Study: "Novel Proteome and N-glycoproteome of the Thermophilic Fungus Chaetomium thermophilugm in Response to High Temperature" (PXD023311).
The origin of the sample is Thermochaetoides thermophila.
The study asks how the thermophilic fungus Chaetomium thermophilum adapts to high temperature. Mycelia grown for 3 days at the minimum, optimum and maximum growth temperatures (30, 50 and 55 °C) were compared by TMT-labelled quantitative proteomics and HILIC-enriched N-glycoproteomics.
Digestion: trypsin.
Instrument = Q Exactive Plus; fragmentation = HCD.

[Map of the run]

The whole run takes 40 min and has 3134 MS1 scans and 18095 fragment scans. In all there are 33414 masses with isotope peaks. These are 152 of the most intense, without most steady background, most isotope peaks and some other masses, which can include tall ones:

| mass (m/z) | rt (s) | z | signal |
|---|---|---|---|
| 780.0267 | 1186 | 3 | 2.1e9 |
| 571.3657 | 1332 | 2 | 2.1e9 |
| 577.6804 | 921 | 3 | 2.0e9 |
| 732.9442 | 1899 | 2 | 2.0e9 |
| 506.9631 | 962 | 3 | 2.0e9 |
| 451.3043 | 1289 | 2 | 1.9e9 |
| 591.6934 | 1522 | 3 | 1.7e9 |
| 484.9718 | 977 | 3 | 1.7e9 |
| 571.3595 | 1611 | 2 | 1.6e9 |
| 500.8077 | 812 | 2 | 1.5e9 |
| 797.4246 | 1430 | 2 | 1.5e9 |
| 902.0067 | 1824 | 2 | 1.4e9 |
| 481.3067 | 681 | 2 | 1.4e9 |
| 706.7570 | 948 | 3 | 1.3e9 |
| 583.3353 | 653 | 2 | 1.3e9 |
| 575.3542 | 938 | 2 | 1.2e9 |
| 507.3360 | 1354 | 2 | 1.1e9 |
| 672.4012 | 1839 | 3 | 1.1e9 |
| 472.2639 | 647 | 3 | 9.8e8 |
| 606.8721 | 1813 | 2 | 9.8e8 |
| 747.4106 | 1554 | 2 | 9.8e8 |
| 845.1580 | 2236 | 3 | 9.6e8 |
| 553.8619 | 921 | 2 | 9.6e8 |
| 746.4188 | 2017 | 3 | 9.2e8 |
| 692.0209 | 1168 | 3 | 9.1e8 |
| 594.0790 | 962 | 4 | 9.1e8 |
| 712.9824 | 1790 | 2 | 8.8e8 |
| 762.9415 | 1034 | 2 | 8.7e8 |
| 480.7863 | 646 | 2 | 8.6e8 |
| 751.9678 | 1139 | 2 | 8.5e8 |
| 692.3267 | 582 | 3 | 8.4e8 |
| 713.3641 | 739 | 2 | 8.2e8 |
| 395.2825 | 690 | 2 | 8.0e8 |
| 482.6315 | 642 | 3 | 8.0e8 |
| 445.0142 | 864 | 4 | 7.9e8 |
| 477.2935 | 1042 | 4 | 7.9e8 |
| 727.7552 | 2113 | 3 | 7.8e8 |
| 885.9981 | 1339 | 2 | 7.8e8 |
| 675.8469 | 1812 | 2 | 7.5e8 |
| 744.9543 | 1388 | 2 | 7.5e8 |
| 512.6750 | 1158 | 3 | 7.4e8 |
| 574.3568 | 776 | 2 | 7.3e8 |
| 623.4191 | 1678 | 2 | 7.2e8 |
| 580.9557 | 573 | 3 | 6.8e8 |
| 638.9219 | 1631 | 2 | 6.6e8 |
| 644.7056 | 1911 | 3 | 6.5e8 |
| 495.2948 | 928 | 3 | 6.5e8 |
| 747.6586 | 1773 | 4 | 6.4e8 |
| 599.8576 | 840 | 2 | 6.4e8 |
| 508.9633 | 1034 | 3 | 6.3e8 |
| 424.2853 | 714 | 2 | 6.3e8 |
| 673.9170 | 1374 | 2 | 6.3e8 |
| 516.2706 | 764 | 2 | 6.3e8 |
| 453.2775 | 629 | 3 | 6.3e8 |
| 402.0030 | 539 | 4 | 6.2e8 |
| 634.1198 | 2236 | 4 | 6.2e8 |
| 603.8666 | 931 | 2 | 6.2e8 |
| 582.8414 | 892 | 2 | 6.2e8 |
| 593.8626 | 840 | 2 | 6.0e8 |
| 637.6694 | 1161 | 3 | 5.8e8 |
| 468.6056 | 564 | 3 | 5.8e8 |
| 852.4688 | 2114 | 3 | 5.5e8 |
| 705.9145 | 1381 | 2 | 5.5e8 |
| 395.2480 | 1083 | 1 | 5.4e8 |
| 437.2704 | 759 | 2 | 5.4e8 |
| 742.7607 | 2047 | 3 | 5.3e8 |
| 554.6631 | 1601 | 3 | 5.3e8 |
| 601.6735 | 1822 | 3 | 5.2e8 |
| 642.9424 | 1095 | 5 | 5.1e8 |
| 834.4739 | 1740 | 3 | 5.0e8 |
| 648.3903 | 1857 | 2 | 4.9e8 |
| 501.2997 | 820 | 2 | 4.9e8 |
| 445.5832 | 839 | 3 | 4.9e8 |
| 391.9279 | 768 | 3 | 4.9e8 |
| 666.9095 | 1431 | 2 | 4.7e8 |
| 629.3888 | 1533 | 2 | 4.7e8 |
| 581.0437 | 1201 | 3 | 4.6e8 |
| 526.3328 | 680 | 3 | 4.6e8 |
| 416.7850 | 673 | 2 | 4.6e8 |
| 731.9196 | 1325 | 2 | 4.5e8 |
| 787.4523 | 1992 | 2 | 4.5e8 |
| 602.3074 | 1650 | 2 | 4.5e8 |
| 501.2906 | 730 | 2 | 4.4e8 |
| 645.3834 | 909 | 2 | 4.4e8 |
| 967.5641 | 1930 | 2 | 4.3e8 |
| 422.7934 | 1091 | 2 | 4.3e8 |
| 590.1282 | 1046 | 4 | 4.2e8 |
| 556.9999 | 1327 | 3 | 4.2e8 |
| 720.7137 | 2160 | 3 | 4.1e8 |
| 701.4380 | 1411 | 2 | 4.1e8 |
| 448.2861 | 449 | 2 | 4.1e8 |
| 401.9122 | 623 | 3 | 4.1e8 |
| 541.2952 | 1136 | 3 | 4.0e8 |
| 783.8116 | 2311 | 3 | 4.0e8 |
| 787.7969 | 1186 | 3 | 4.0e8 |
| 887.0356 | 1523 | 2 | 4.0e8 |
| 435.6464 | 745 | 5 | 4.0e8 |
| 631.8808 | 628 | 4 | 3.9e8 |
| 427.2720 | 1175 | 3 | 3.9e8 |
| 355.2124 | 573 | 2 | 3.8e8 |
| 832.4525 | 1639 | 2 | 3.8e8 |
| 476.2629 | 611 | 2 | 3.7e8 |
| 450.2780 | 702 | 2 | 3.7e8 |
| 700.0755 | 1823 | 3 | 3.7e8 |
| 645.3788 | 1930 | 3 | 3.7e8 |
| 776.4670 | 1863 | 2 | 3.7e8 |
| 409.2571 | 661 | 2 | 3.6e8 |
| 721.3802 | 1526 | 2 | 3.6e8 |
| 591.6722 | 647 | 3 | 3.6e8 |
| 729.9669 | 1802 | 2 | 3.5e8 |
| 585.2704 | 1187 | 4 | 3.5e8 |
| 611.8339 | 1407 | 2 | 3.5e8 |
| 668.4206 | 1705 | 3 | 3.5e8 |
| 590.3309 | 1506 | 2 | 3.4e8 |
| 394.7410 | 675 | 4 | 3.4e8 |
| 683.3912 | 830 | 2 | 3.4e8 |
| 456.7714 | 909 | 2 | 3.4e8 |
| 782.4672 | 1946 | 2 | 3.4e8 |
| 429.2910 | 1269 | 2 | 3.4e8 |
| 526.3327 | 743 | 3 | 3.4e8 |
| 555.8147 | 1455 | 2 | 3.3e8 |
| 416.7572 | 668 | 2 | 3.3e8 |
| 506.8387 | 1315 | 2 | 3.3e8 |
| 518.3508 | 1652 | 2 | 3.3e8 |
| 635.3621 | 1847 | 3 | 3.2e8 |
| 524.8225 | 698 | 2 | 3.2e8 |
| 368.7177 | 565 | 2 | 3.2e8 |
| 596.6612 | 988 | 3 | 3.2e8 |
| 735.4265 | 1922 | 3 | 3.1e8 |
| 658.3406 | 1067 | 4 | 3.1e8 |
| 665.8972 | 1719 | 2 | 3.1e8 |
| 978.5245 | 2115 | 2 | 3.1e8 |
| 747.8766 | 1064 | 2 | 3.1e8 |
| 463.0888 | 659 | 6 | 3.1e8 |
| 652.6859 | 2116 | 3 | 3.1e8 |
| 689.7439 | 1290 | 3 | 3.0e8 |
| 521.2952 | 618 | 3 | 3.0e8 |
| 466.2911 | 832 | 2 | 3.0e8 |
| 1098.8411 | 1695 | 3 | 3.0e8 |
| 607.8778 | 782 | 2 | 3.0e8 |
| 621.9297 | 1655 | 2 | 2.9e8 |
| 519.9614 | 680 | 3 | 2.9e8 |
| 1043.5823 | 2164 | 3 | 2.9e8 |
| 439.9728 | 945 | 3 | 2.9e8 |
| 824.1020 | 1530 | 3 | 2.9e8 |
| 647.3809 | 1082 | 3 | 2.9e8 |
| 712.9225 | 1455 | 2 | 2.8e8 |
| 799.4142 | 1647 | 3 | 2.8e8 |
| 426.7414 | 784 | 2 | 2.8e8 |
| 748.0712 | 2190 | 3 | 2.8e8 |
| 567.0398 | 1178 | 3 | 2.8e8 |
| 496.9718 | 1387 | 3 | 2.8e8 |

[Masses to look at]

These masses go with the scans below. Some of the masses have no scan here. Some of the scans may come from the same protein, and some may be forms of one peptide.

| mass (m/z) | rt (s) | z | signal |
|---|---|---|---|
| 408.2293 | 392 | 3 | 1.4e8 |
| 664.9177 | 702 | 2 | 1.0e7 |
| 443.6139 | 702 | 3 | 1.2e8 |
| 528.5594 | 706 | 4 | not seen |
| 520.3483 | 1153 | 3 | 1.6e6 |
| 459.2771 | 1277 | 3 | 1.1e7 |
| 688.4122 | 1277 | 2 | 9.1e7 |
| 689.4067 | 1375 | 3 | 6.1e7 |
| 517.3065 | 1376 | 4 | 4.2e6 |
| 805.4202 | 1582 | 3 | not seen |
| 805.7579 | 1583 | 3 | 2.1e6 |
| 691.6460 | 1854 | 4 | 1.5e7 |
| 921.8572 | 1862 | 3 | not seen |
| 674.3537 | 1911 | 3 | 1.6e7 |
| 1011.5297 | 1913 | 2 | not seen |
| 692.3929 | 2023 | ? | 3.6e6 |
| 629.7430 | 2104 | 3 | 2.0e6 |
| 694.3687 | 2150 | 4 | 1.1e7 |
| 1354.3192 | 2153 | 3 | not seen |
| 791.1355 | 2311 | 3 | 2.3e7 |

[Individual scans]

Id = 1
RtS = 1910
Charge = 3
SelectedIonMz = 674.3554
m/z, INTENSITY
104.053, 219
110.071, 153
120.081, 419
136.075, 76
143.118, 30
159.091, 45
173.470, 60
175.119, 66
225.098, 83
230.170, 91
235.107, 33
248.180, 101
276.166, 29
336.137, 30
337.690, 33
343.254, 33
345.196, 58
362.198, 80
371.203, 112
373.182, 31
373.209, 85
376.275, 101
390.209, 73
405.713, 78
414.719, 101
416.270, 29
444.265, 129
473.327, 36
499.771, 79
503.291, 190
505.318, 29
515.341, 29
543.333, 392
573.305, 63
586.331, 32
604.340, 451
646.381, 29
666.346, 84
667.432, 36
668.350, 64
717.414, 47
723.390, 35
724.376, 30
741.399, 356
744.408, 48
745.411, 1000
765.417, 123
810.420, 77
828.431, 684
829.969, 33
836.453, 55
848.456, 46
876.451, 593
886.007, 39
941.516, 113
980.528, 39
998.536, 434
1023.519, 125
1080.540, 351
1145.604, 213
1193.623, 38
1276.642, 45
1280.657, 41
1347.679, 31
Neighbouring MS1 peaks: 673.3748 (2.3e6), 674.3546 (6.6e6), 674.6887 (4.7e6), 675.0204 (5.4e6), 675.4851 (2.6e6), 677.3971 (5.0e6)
Proposed sequence: [+229.1629]-DVVMAMFGISHTINTR - 99%
Fragment ions: 175.119 y1, 276.166 y2, 390.209 y3, 503.291 y4, 604.340 y5, 741.399 y6, 371.203 y6^2, 828.431 y7, 414.719 y7^2, 941.516 y8, 998.536 y9, 499.771 y9^2, 1145.604 y10, 573.305 y10^2, 1276.642 y11, 1347.679 y12, 345.196 b1, 444.265 b2, 543.333 b3, 745.411 b5, 876.451 b6, 1023.519 b7, 1080.540 b8, 1193.623 b9, 1280.657 b10, 373.182 y3-17, 586.331 y5-18, 723.390 y6-18, 724.376 y6-17, 362.198 y6-18^2, 810.420 y7-18, 405.713 y7-18^2, 980.528 y9-18, 416.270 a2, 515.341 a3, 717.414 a5, 848.456 a6, 668.350 parent-18^3, 225.098 int SH, 336.137 int MFG, 104.053 imm M, 110.071 imm H, 120.081 imm F, 230.170 whole tag

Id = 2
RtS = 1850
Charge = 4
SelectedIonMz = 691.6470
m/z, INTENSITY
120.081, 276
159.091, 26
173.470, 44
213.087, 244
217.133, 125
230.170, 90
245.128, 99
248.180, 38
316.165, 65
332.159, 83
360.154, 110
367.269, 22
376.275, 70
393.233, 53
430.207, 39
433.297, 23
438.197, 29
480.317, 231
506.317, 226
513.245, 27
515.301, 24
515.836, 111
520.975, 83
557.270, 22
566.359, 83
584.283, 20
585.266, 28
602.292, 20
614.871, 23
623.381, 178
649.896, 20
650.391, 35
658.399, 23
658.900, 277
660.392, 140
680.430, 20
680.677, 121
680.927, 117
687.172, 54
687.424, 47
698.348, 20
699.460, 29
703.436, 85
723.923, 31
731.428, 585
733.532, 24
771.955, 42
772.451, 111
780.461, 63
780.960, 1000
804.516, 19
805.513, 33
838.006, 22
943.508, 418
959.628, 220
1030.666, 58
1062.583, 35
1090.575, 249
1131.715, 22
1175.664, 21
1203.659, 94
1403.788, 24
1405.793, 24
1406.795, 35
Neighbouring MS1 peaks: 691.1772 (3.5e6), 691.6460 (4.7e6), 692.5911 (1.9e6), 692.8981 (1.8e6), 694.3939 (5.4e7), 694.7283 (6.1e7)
Proposed sequence: [+229.1629]-YLPGAPDFIPFANTAPEK[+229.1629]K[+229.1629] - 99%
Fragment ions: 376.275 y1, 733.532 y2, 367.269 y2^2, 959.628 y4, 480.317 y4^2, 1030.666 y5, 515.836 y5^2, 1131.715 y6, 566.359 y6^2, 623.381 y7^2, 658.900 y8^2, 780.960 y10^2, 520.975 y10^3, 393.233 b1, 506.317 b2, 660.392 b4, 731.428 b5, 943.508 b7, 1090.575 b8, 1203.659 b9, 614.871 y7-17^2, 649.896 y8-18^2, 650.391 y8-17^2, 723.923 y9-17^2, 771.955 y10-18^2, 772.451 y10-17^2, 703.436 a5, 1062.583 a8, 1175.664 a9, 213.087 int PD, 217.133 int PF-28, 245.128 int PF, 316.165 int PFA, 360.154 int PDF, 430.207 int PFAN, 438.197 int PGAPD, 585.266 int PGAPDF, 602.292 int PFANTA, 120.081 imm F, 230.170 whole tag

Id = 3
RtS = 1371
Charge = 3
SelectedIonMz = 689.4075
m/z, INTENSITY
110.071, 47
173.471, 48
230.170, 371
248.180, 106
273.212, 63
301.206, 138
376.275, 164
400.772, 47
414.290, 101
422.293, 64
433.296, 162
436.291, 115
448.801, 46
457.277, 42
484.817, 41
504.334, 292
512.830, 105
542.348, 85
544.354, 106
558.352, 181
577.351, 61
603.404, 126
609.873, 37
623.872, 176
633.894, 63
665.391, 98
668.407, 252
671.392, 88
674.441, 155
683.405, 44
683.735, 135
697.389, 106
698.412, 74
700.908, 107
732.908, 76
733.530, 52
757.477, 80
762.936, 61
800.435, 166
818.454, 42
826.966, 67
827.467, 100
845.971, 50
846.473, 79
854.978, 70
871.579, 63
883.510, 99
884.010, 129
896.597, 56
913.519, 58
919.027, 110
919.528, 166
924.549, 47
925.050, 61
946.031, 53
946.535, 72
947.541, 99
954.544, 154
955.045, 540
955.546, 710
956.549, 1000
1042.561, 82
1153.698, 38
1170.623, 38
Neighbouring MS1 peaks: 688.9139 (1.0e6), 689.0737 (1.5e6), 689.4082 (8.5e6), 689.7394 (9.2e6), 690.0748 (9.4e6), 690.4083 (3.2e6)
Proposed sequence: [+229.1629]-ALQEEIEQYK[+229.1629]K[+229.1629] - 99%
Fragment ions: 376.275 y1, 733.530 y2, 896.597 y3, 448.801 y3^2, 512.830 y4^2, 1153.698 y5, 577.351 y5^2, 633.894 y6^2, 698.412 y7^2, 762.936 y8^2, 826.966 y9^2, 883.510 y10^2, 301.206 b1, 414.290 b2, 542.348 b3, 671.392 b4, 800.435 b5, 913.519 b6, 1042.561 b7, 1170.623 b8, 845.971 b10^2, 818.454 y9-17^2, 273.212 a1, 683.405 parent-18^3, 683.735 parent-17^3, 230.170 whole tag, 827.467 y9^2+i, 846.473 b10^2+i, 884.010 y10^2+i

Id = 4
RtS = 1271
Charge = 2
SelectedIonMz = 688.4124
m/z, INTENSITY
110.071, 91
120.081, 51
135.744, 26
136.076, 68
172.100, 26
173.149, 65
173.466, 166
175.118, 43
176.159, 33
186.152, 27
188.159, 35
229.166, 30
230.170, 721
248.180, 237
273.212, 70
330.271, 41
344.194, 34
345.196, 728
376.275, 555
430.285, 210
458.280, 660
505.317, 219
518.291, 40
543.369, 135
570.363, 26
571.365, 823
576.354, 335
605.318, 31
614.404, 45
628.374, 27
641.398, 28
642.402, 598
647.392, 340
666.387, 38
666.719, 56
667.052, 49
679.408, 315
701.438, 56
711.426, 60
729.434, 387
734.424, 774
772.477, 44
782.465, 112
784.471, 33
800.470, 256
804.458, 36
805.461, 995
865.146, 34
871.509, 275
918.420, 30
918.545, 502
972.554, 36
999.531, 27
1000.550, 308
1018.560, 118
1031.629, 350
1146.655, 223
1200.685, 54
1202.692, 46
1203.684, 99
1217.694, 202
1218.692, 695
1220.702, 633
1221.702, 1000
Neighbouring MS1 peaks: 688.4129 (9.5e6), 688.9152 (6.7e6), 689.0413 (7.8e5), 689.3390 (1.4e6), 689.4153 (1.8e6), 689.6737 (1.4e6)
Proposed sequence: [+229.1629]-DLLASAAEK[+229.1629] - 99%
Fragment ions: 376.275 y1, 505.317 y2, 576.354 y3, 647.392 y4, 734.424 y5, 805.461 y6, 918.545 y7, 1031.629 y8, 345.196 b1, 458.280 b2, 571.365 b3, 642.402 b4, 729.434 b5, 800.470 b6, 871.509 b7, 1000.550 b8, 711.426 b5-18, 782.465 b6-18, 430.285 a2, 543.369 a3, 614.404 a4, 701.438 a5, 772.477 a6, 972.554 a8, 679.408 parent-18^2, 230.170 whole tag

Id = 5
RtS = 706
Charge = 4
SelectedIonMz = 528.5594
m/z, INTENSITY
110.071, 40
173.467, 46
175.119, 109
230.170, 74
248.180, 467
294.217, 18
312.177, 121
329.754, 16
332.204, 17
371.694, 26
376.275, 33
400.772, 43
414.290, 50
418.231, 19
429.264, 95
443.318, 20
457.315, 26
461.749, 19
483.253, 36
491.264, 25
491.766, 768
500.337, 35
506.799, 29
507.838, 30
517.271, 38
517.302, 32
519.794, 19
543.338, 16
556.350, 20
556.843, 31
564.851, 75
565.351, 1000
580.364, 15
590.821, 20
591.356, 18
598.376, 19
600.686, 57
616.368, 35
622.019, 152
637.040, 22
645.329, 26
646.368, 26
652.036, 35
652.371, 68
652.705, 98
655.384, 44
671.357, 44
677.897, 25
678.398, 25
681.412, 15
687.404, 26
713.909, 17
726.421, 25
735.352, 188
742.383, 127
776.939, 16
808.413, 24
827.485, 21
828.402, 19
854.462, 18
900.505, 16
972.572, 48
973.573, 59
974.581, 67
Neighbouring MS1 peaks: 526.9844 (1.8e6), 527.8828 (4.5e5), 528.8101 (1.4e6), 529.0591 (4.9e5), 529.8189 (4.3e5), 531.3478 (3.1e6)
Proposed sequence: no peptide assigned

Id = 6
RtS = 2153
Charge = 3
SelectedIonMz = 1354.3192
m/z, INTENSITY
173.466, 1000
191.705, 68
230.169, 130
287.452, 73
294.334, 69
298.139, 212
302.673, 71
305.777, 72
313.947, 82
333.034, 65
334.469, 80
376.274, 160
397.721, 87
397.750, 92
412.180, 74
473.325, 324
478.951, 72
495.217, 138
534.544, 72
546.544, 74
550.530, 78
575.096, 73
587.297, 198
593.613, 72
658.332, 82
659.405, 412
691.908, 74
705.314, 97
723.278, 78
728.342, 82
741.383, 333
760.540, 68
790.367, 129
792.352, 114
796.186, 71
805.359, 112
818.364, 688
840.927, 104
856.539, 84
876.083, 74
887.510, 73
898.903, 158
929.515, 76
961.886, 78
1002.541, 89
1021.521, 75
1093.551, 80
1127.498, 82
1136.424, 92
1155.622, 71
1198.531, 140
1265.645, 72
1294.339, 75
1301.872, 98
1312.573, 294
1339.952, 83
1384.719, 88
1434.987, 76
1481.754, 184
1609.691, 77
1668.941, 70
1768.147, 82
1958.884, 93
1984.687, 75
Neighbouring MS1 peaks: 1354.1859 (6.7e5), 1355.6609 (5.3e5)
Proposed sequence: [+229.1629]-NGADAC[+57.0215]PPDANPAEWMLEVIGAAPGSHTDIDWPK[+229.1629] - 90%
Fragment ions: 376.274 y1, 473.325 y2, 659.405 y3, 887.510 y5, 1002.541 y6, 1481.754 y11, 741.383 y11^2, 840.927 y14^2, 587.297 b4, 658.332 b5, 818.364 b6, 1127.498 b9, 1198.531 b10, 1312.573 b11, 1609.691 b14, 790.367 a6, 298.139 int PAE, 412.180 int NPAE, 495.217 int PPDAN, 728.342 int PAEWML, 230.169 whole tag

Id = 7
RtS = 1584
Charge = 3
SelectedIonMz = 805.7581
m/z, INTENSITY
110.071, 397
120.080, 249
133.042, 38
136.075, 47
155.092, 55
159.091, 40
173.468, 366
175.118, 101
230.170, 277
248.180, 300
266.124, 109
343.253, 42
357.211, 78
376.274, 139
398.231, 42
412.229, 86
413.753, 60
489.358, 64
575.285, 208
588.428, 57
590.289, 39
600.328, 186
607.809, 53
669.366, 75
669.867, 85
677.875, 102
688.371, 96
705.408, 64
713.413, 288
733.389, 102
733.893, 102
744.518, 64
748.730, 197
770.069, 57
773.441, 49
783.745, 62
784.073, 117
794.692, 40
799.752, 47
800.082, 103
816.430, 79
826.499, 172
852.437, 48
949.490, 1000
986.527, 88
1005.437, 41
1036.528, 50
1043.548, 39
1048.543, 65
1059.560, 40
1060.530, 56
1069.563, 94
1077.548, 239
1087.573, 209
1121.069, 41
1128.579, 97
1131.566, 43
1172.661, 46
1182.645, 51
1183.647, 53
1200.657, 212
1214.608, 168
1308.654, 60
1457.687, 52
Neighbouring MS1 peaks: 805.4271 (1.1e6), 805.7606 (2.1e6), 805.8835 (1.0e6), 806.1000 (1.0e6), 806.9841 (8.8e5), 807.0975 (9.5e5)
Proposed sequence: [+229.1629]-NGQAILC[+57.0215]TIHQPSAMLFQR selected as M+1 - 99%
Fragment ions: 175.118 y1, 852.437 y7, 949.490 y8, 1077.548 y9, 1214.608 y10, 607.809 y10^2, 600.328 b4, 713.413 b5, 826.499 b6, 986.527 b7, 1087.573 b8, 1200.657 b9, 669.366 b10^2, 733.389 b11^2, 1060.530 y9-17, 1069.563 b8-18, 1182.645 b9-18, 816.430 b13-18^2, 1172.661 a9, 799.752 parent-17^3, 266.124 int HQ, 110.071 imm H, 120.080 imm F, 133.042 imm C(cam), 230.170 whole tag, 669.867 b10^2+i, 733.893 b11^2+i, 800.082 parent-17^3+i, 1183.647 b9-18+i

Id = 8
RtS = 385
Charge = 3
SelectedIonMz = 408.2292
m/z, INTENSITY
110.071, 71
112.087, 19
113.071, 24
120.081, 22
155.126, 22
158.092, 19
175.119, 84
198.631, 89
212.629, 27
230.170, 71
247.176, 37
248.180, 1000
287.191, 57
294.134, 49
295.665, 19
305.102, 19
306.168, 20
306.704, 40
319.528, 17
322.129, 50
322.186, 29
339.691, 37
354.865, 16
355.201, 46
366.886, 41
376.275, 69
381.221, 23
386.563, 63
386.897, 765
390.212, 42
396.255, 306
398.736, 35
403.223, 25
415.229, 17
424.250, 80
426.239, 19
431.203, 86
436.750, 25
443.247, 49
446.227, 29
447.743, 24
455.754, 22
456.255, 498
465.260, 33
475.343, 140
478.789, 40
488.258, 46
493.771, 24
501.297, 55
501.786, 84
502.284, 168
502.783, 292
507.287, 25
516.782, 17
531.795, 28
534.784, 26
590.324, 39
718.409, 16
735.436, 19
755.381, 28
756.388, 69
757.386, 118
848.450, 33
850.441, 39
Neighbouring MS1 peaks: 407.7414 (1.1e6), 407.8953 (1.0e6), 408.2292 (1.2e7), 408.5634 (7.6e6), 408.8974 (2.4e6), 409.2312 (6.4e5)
Proposed sequence: unknown

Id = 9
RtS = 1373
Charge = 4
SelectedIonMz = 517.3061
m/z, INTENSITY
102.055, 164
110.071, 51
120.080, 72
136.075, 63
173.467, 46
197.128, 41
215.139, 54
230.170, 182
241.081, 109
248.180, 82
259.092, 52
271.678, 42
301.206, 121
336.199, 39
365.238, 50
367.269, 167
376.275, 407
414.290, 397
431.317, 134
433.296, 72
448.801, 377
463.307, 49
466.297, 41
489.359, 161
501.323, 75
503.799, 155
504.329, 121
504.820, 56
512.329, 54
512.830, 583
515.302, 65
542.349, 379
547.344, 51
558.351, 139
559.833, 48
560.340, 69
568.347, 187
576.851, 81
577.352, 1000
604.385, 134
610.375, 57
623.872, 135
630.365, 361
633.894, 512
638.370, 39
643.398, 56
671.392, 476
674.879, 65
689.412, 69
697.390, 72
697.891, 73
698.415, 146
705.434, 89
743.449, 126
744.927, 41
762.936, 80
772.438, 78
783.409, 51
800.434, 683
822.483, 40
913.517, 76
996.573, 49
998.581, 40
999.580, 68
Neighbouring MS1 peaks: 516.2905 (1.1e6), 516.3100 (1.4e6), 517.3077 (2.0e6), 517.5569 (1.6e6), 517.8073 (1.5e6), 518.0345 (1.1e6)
The same neutral mass as scan 3, at another charge and at about the same time. Recurring here: that scan's b6, y1, y3^2, y4^2, y5^2, y6^2, y7^2 and y8^2.
Proposed sequence: [+229.1629]-ALQEEIEQYK[+229.1629]K[+229.1629] - 99%
Fragment ions: 376.275 y1, 367.269 y2^2, 448.801 y3^2, 512.830 y4^2, 577.352 y5^2, 633.894 y6^2, 698.415 y7^2, 762.936 y8^2, 301.206 b1, 414.290 b2, 542.349 b3, 671.392 b4, 800.434 b5, 913.517 b6, 568.347 y5-18^2, 689.412 y7-18^2, 783.409 b5-17, 643.398 a4, 772.438 a5, 241.081 int EE-18, 259.092 int EE, 102.055 imm E, 136.075 imm Y, 230.170 whole tag
Looks chimeric with: [+229.1629]-GTIEITTDIK[+229.1629] (3+), giving 489.359 y2, 501.323 b3, 604.385 y3, 630.365 b4, 705.434 y4, 743.449 b5

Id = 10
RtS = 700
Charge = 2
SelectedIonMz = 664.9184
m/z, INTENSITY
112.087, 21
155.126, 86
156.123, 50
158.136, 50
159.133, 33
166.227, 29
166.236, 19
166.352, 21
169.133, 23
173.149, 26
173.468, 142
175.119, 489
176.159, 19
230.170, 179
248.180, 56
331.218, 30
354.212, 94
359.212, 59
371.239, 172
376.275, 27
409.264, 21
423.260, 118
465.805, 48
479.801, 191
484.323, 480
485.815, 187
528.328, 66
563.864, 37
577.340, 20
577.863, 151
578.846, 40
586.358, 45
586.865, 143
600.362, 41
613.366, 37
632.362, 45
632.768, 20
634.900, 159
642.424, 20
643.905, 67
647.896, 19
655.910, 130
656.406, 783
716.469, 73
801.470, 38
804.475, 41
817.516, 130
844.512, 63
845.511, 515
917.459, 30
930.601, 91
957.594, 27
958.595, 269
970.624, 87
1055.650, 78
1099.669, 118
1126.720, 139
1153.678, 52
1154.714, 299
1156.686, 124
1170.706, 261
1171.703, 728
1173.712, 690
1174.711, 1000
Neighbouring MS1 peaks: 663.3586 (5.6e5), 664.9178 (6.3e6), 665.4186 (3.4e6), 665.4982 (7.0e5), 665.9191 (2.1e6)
Proposed sequence: [+229.1629]-EK[+229.1629]EIPVR - 99%
Fragment ions: 175.119 y1, 371.239 y3, 484.323 y4, 613.366 y5, 970.624 y6, 485.815 y6^2, 359.212 b1, 716.469 b2, 845.511 b3, 958.595 b4, 479.801 b4^2, 1055.650 b5, 528.328 b5^2, 1154.714 b6, 577.863 b6^2, 354.212 y3-17, 331.218 a1, 817.516 a3, 930.601 a4, 1126.720 a6, 655.910 parent-18^2, 656.406 parent-17^2, 112.087 imm R-17, 230.170 whole tag

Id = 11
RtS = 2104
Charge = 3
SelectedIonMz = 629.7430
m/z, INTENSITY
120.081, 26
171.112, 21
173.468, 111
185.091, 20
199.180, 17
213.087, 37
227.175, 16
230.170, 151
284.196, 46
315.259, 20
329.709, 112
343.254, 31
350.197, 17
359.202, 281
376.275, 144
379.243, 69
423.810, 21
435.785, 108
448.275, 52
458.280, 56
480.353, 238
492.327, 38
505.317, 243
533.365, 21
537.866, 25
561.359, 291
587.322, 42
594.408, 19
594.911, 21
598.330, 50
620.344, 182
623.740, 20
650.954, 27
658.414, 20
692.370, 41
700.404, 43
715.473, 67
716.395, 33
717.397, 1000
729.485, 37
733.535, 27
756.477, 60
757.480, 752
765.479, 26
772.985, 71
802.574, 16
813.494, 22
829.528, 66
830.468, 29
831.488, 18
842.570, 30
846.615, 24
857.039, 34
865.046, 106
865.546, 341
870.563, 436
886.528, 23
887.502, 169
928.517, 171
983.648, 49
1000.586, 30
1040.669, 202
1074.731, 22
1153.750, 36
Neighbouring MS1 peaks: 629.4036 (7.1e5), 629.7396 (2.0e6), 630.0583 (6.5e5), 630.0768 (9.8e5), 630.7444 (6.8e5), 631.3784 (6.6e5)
Proposed sequence: [+229.1629]-LDEILDILK[+229.1629]K[+229.1629] - 99%
Fragment ions: 376.275 y1, 733.535 y2, 846.615 y3, 423.810 y3^2, 480.353 y4^2, 1074.731 y5, 537.866 y5^2, 594.408 y6^2, 650.954 y7^2, 715.473 y8^2, 772.985 y9^2, 343.254 b1, 458.280 b2, 587.322 b3, 700.404 b4, 813.494 b5, 928.517 b6, 756.477 b9^2, 315.259 a1, 623.740 parent-18^3, 230.170 whole tag, 594.911 y6^2+i

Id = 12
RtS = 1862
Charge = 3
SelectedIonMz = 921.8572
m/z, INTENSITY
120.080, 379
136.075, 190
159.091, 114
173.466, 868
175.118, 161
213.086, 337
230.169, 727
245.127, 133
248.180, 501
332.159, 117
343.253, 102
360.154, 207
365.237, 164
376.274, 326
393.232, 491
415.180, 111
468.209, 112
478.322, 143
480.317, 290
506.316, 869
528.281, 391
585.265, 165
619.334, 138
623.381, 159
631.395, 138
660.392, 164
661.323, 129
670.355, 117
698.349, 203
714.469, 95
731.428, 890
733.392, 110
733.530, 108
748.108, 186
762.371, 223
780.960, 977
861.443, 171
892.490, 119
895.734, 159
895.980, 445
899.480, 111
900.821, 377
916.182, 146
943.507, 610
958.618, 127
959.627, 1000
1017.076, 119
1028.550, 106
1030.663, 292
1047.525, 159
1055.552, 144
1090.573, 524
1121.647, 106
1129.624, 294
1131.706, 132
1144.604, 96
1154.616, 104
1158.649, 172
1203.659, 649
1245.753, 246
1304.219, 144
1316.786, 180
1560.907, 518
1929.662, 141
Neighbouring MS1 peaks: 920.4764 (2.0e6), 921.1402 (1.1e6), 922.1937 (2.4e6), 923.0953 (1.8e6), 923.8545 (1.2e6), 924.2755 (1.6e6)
The same neutral mass as scan 2, in a different charge state and at about the same time. Shared peaks include scan 2's y1, y2, y4, y4^2, y5, y6, y7^2 and y10^2.
Proposed sequence: [+229.1629]-YLPGAPDFIPFANTAPEK[+229.1629]K[+229.1629] - 99%
Fragment ions: 376.274 y1, 733.530 y2, 959.627 y4, 480.317 y4^2, 1030.663 y5, 1131.706 y6, 1245.753 y7, 623.381 y7^2, 1316.786 y8, 1560.907 y10, 780.960 y10^2, 1017.076 y14^2, 1129.624 y17^2, 393.232 b1, 506.316 b2, 660.392 b4, 731.428 b5, 943.507 b7, 1090.573 b8, 1203.659 b9, 365.237 a1, 478.322 a2, 916.182 parent-17^3, 213.086 int PD, 245.127 int PF, 360.154 int PDF, 585.265 int PGAPDF, 120.080 imm F, 136.075 imm Y, 230.169 whole tag

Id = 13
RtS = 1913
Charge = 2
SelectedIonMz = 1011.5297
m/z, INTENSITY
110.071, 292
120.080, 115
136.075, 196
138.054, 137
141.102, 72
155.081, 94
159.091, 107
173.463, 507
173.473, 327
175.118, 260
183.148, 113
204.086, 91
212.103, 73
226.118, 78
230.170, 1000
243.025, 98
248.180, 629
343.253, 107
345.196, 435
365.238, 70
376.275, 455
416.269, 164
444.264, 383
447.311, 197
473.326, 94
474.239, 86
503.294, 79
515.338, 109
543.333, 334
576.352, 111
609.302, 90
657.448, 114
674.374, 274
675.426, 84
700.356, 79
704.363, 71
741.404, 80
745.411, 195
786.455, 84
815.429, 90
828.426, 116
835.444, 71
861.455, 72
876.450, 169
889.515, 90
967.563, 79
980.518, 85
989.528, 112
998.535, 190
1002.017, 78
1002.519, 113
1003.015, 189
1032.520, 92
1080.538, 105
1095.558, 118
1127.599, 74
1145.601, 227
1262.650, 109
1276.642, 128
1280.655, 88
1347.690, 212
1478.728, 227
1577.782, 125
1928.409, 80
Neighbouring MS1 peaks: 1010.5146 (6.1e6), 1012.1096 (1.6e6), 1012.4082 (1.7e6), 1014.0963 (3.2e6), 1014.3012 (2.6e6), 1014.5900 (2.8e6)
Proposed sequence: [+229.1629]-DVVMAMFGISHTINTR selected as M+1 - 99%
Fragment ions: 175.118 y1, 503.294 y4, 741.404 y6, 828.426 y7, 998.535 y9, 1145.601 y10, 1276.642 y11, 1347.690 y12, 1478.728 y13, 1577.782 y14, 345.196 b1, 444.264 b2, 543.333 b3, 674.374 b4, 745.411 b5, 876.450 b6, 1080.538 b8, 1280.655 b10, 980.518 y9-18, 1127.599 y10-18, 1262.650 b10-18, 700.356 b11-18^2, 416.269 a2, 515.338 a3, 1002.017 parent-18^2, 1002.519 parent-17^2, 110.071 imm H, 120.080 imm F, 230.170 whole tag, 1003.015 parent-17^2+i

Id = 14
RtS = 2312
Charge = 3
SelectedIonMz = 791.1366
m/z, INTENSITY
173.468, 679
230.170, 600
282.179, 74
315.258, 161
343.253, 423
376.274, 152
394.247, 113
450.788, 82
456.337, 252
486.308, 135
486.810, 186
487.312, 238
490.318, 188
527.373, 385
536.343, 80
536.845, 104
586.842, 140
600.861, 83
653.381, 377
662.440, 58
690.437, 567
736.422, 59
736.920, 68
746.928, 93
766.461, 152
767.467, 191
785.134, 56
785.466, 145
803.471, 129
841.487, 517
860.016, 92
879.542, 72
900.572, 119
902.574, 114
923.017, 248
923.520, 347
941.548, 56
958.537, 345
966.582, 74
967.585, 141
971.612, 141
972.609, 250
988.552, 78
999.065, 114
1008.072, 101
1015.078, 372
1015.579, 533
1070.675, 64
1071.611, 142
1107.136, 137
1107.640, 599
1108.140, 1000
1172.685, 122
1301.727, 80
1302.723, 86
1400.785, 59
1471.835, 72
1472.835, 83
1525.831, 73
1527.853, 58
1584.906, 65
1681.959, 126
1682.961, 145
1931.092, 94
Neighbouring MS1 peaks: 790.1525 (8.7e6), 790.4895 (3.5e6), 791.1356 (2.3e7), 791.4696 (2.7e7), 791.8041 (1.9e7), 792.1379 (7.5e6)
Proposed sequence: unidentified

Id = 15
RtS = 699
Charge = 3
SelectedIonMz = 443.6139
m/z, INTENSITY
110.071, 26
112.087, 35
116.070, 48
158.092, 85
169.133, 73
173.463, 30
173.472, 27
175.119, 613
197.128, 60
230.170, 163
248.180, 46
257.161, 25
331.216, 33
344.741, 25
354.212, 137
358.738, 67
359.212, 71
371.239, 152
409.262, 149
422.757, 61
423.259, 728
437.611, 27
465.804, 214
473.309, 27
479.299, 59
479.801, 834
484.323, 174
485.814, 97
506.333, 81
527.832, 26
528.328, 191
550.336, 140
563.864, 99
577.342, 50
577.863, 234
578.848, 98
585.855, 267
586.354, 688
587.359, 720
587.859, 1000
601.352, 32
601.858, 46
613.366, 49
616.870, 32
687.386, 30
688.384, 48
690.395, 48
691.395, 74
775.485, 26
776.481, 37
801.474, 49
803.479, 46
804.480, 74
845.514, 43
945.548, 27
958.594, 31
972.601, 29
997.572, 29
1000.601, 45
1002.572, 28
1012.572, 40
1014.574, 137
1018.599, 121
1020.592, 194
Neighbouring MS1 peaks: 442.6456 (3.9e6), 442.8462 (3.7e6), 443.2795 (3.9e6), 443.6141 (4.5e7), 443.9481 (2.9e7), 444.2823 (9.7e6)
The same neutral mass as scan 10, at another charge and at about the same time. Shared peaks include that scan's b4^2, b5^2, b6^2, y1, y3, y4, y5 and y6^2.
Proposed sequence: [+229.1629]-EK[+229.1629]EIPVR - 99%
Fragment ions: 175.119 y1, 371.239 y3, 484.323 y4, 613.366 y5, 485.814 y6^2, 359.212 b1, 358.738 b2^2, 845.514 b3, 423.259 b3^2, 958.594 b4, 479.801 b4^2, 528.328 b5^2, 577.863 b6^2, 158.092 y1-17, 257.161 y2-17, 354.212 y3-17, 331.216 a1, 437.611 parent-18^3, 112.087 imm R-17, 230.170 whole tag

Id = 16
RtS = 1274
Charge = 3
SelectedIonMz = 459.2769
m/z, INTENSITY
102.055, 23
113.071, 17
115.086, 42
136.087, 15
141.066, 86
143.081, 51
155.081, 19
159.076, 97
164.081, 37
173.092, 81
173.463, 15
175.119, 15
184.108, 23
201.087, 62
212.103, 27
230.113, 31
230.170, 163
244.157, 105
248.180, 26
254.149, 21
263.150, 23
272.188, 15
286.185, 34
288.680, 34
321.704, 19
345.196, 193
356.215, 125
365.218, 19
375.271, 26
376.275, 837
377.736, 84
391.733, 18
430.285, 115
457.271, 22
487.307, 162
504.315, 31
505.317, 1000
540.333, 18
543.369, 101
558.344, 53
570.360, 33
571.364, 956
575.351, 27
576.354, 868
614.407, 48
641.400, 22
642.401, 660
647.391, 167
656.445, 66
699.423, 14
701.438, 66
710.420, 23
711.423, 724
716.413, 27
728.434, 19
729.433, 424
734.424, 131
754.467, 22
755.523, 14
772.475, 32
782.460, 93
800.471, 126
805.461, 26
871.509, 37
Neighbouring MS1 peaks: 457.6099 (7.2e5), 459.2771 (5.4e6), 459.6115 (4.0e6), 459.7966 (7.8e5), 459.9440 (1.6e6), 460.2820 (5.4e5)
Same neutral mass as scan 4, in a different charge state and at about the same time. Shared peaks include scan 4's b6, b7, y1, y2, y3, y4, y5 and y6.
Proposed sequence: [+229.1629]-DLLASAAEK[+229.1629] - 99%
Fragment ions: 376.275 y1, 505.317 y2, 576.354 y3, 288.680 y3^2, 647.391 y4, 734.424 y5, 805.461 y6, 345.196 b1, 571.364 b3, 642.401 b4, 729.433 b5, 800.471 b6, 871.509 b7, 487.307 y2-18, 244.157 y2-18^2, 558.344 y3-18, 716.413 y5-18, 711.423 b5-18, 782.460 b6-18, 430.285 a2, 543.369 a3, 614.407 a4, 701.438 a5, 772.475 a6, 115.086 int AA-28, 141.066 int AS-18, 143.081 int AA, 159.076 int AS, 173.092 int AE-28, 201.087 int AE, 212.103 int ASA-18, 230.113 int ASA, 102.055 imm E, 230.170 whole tag

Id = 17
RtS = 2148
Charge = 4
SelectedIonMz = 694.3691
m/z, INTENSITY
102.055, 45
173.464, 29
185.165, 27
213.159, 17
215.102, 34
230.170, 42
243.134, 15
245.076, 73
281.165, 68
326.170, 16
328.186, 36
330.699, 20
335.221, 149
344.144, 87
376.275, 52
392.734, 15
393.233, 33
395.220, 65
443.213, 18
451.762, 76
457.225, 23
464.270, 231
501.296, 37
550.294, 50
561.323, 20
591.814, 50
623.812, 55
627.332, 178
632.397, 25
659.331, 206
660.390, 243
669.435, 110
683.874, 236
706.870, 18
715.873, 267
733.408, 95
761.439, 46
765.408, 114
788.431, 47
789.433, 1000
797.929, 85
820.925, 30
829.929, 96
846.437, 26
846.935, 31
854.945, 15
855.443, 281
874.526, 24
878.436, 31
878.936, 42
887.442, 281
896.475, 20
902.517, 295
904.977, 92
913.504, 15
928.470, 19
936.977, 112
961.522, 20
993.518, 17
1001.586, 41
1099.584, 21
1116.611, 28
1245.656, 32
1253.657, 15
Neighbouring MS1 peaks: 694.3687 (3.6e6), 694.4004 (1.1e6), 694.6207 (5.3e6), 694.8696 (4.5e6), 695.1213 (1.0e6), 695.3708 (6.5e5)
Proposed sequence: [+229.1629]-YAPVEIVDEVIAM[+15.9949]WEDHRK[+229.1629] - 99%
Fragment ions: 376.275 y1, 669.435 y3, 335.221 y3^2, 392.734 y4^2, 913.504 y5, 1099.584 y6, 550.294 y6^2, 623.812 y7^2, 659.331 y8^2, 715.873 y9^2, 765.408 y10^2, 829.929 y11^2, 887.442 y12^2, 936.977 y13^2, 993.518 y14^2, 393.233 b1, 464.270 b2, 561.323 b3, 660.390 b4, 789.433 b5, 902.517 b6, 1001.586 b7, 1116.611 b8, 1245.656 b9, 896.475 y5-17, 591.814 y7-64^2, 1253.657 y8-64, 627.332 y8-64^2, 683.874 y9-64^2, 706.870 y9-18^2, 733.408 y10-64^2, 797.929 y11-64^2, 820.925 y11-18^2, 855.443 y12-64^2, 878.436 y12-18^2, 878.936 y12-17^2, 904.977 y13-64^2, 928.470 y13-17^2, 961.522 y14-64^2, 632.397 a4, 761.439 a5, 874.526 a6, 185.165 int IV-28, 213.159 int IV, 215.102 int VD, 243.134 int EI, 245.076 int DE, 326.170 int PVE, 328.186 int IVD, 344.144 int VDE, 443.213 int VDEV, 457.225 int EIVD, 102.055 imm E, 230.170 whole tag

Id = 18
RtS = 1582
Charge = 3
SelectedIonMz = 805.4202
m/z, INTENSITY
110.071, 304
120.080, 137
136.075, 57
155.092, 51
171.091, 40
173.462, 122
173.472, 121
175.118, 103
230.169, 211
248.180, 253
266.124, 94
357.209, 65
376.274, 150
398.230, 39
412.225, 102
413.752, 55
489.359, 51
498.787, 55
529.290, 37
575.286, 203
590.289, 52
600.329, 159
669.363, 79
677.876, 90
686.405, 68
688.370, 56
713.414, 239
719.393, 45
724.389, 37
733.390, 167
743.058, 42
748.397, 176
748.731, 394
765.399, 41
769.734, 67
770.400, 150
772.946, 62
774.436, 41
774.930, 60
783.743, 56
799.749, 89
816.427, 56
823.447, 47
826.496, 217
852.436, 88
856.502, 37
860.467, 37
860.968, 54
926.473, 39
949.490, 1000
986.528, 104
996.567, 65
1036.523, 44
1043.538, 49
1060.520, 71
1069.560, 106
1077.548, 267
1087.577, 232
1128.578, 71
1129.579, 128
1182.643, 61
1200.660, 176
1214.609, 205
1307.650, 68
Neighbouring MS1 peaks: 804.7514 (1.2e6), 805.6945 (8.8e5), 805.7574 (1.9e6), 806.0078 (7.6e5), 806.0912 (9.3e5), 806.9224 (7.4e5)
Proposed sequence: [+229.1629]-NGQAILC[+57.0215]TIHQPSAMLFQR - 90%
Fragment ions: 175.118 y1, 765.399 y6, 852.436 y7, 949.490 y8, 1077.548 y9, 1214.609 y10, 529.290 b3, 600.329 b4, 713.414 b5, 826.496 b6, 986.528 b7, 1087.577 b8, 1200.660 b9, 669.363 b10^2, 733.390 b11^2, 926.473 b15^2, 1060.520 y9-17, 1069.560 b8-18, 1182.643 b9-18, 724.389 b11-18^2, 816.427 b13-18^2, 799.749 parent-17^3, 266.124 int HQ, 110.071 imm H, 120.080 imm F, 230.169 whole tag

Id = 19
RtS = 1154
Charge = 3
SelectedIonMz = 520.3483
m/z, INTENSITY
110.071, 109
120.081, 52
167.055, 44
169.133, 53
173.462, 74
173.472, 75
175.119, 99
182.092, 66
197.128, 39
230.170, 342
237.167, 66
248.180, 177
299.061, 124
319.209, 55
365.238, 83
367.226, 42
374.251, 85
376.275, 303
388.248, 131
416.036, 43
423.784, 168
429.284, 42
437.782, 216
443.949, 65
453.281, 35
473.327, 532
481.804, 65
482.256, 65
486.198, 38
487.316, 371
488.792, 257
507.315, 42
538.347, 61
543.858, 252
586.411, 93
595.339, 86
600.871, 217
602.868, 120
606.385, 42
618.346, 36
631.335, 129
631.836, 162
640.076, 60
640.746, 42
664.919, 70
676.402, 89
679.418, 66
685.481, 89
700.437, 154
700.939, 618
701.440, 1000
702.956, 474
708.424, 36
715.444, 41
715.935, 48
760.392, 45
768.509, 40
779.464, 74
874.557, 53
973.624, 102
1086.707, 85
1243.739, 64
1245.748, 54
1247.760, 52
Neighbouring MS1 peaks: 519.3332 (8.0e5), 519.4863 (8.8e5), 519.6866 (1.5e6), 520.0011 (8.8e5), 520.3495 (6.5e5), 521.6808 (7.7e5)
Proposed sequence: [+229.1629]-K[+229.1629]GMVVLPK[+229.1629] - 99%
Fragment ions: 376.275 y1, 473.327 y2, 237.167 y2^2, 586.411 y3, 685.481 y4, 388.248 b3^2, 874.557 b4, 437.782 b4^2, 973.624 b5, 487.316 b5^2, 1086.707 b6, 543.858 b6^2, 230.170 whole tag

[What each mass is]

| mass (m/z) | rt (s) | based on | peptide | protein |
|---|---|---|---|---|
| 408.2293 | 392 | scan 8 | unassigned | - |
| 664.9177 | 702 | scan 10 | [+229.1629]-EK[+229.1629]EIPVR | serine--tRNA ligase (G0S7G2) |
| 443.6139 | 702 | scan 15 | [+229.1629]-EK[+229.1629]EIPVR | serine--tRNA ligase (G0S7G2) |
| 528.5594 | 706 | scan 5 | unassigned | - |
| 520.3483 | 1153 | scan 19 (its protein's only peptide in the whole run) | [+229.1629]-K[+229.1629]GMVVLPK[+229.1629] | GTP-binding protein 1-like protein (G0SFQ3) (rests on one peptide) |
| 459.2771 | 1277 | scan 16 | [+229.1629]-DLLASAAEK[+229.1629] | serine--tRNA ligase (G0S7G2) |
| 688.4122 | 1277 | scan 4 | [+229.1629]-DLLASAAEK[+229.1629] | serine--tRNA ligase (G0S7G2) |
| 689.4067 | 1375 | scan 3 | [+229.1629]-ALQEEIEQYK[+229.1629]K[+229.1629] | Putative ATP-binding cassette (ABC) transporter protein (G0S9N5) |
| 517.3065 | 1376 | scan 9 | [+229.1629]-ALQEEIEQYK[+229.1629]K[+229.1629] | Putative ATP-binding cassette (ABC) transporter protein (G0S9N5) |
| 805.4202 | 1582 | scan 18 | [+229.1629]-NGQAILC[+57.0215]TIHQPSAMLFQR | Putative ATP-binding cassette (ABC) transporter protein (G0S9N5) |
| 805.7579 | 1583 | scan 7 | [+229.1629]-NGQAILC[+57.0215]TIHQPSAMLFQR selected as M+1 | Putative ATP-binding cassette (ABC) transporter protein (G0S9N5) |
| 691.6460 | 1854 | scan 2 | [+229.1629]-YLPGAPDFIPFANTAPEK[+229.1629]K[+229.1629] | serine--tRNA ligase (G0S7G2) |
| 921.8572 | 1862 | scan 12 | [+229.1629]-YLPGAPDFIPFANTAPEK[+229.1629]K[+229.1629] | serine--tRNA ligase (G0S7G2) |
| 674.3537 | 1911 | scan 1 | [+229.1629]-DVVMAMFGISHTINTR | Putative ATP-binding cassette (ABC) transporter protein (G0S9N5) |
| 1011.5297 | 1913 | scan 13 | [+229.1629]-DVVMAMFGISHTINTR selected as M+1 | Putative ATP-binding cassette (ABC) transporter protein (G0S9N5) |
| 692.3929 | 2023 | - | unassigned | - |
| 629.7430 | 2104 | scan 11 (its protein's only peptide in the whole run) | [+229.1629]-LDEILDILK[+229.1629]K[+229.1629] | proline--tRNA ligase (G0S7A3) (rests on one peptide) |
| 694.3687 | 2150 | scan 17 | [+229.1629]-YAPVEIVDEVIAM[+15.9949]WEDHRK[+229.1629] | serine--tRNA ligase (G0S7G2) |
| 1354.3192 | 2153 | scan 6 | [+229.1629]-NGADAC[+57.0215]PPDANPAEWMLEVIGAAPGSHTDIDWPK[+229.1629] | Putative ATP-binding cassette (ABC) transporter protein (G0S9N5) |
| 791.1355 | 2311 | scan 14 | unassigned | - |

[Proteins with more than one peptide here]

- Scans 1, 3, 6, 7, 9, 13 and 18: 4 peptides of Putative ATP-binding cassette (ABC) transporter protein (CTHT_0046530, G0S9N5, Chaetomium thermophilum). These scans cover residues 325-340, 496-506, 1097-1115 and 1148-1181 of its 1552 residues.
- Scans 2, 4, 10, 12, 15, 16 and 17: 4 peptides of serine--tRNA ligase (CTHT_0028030, G0S7G2, Chaetomium thermophilum). These scans cover residues 26-44, 79-87 and 414-439 of its 439 residues.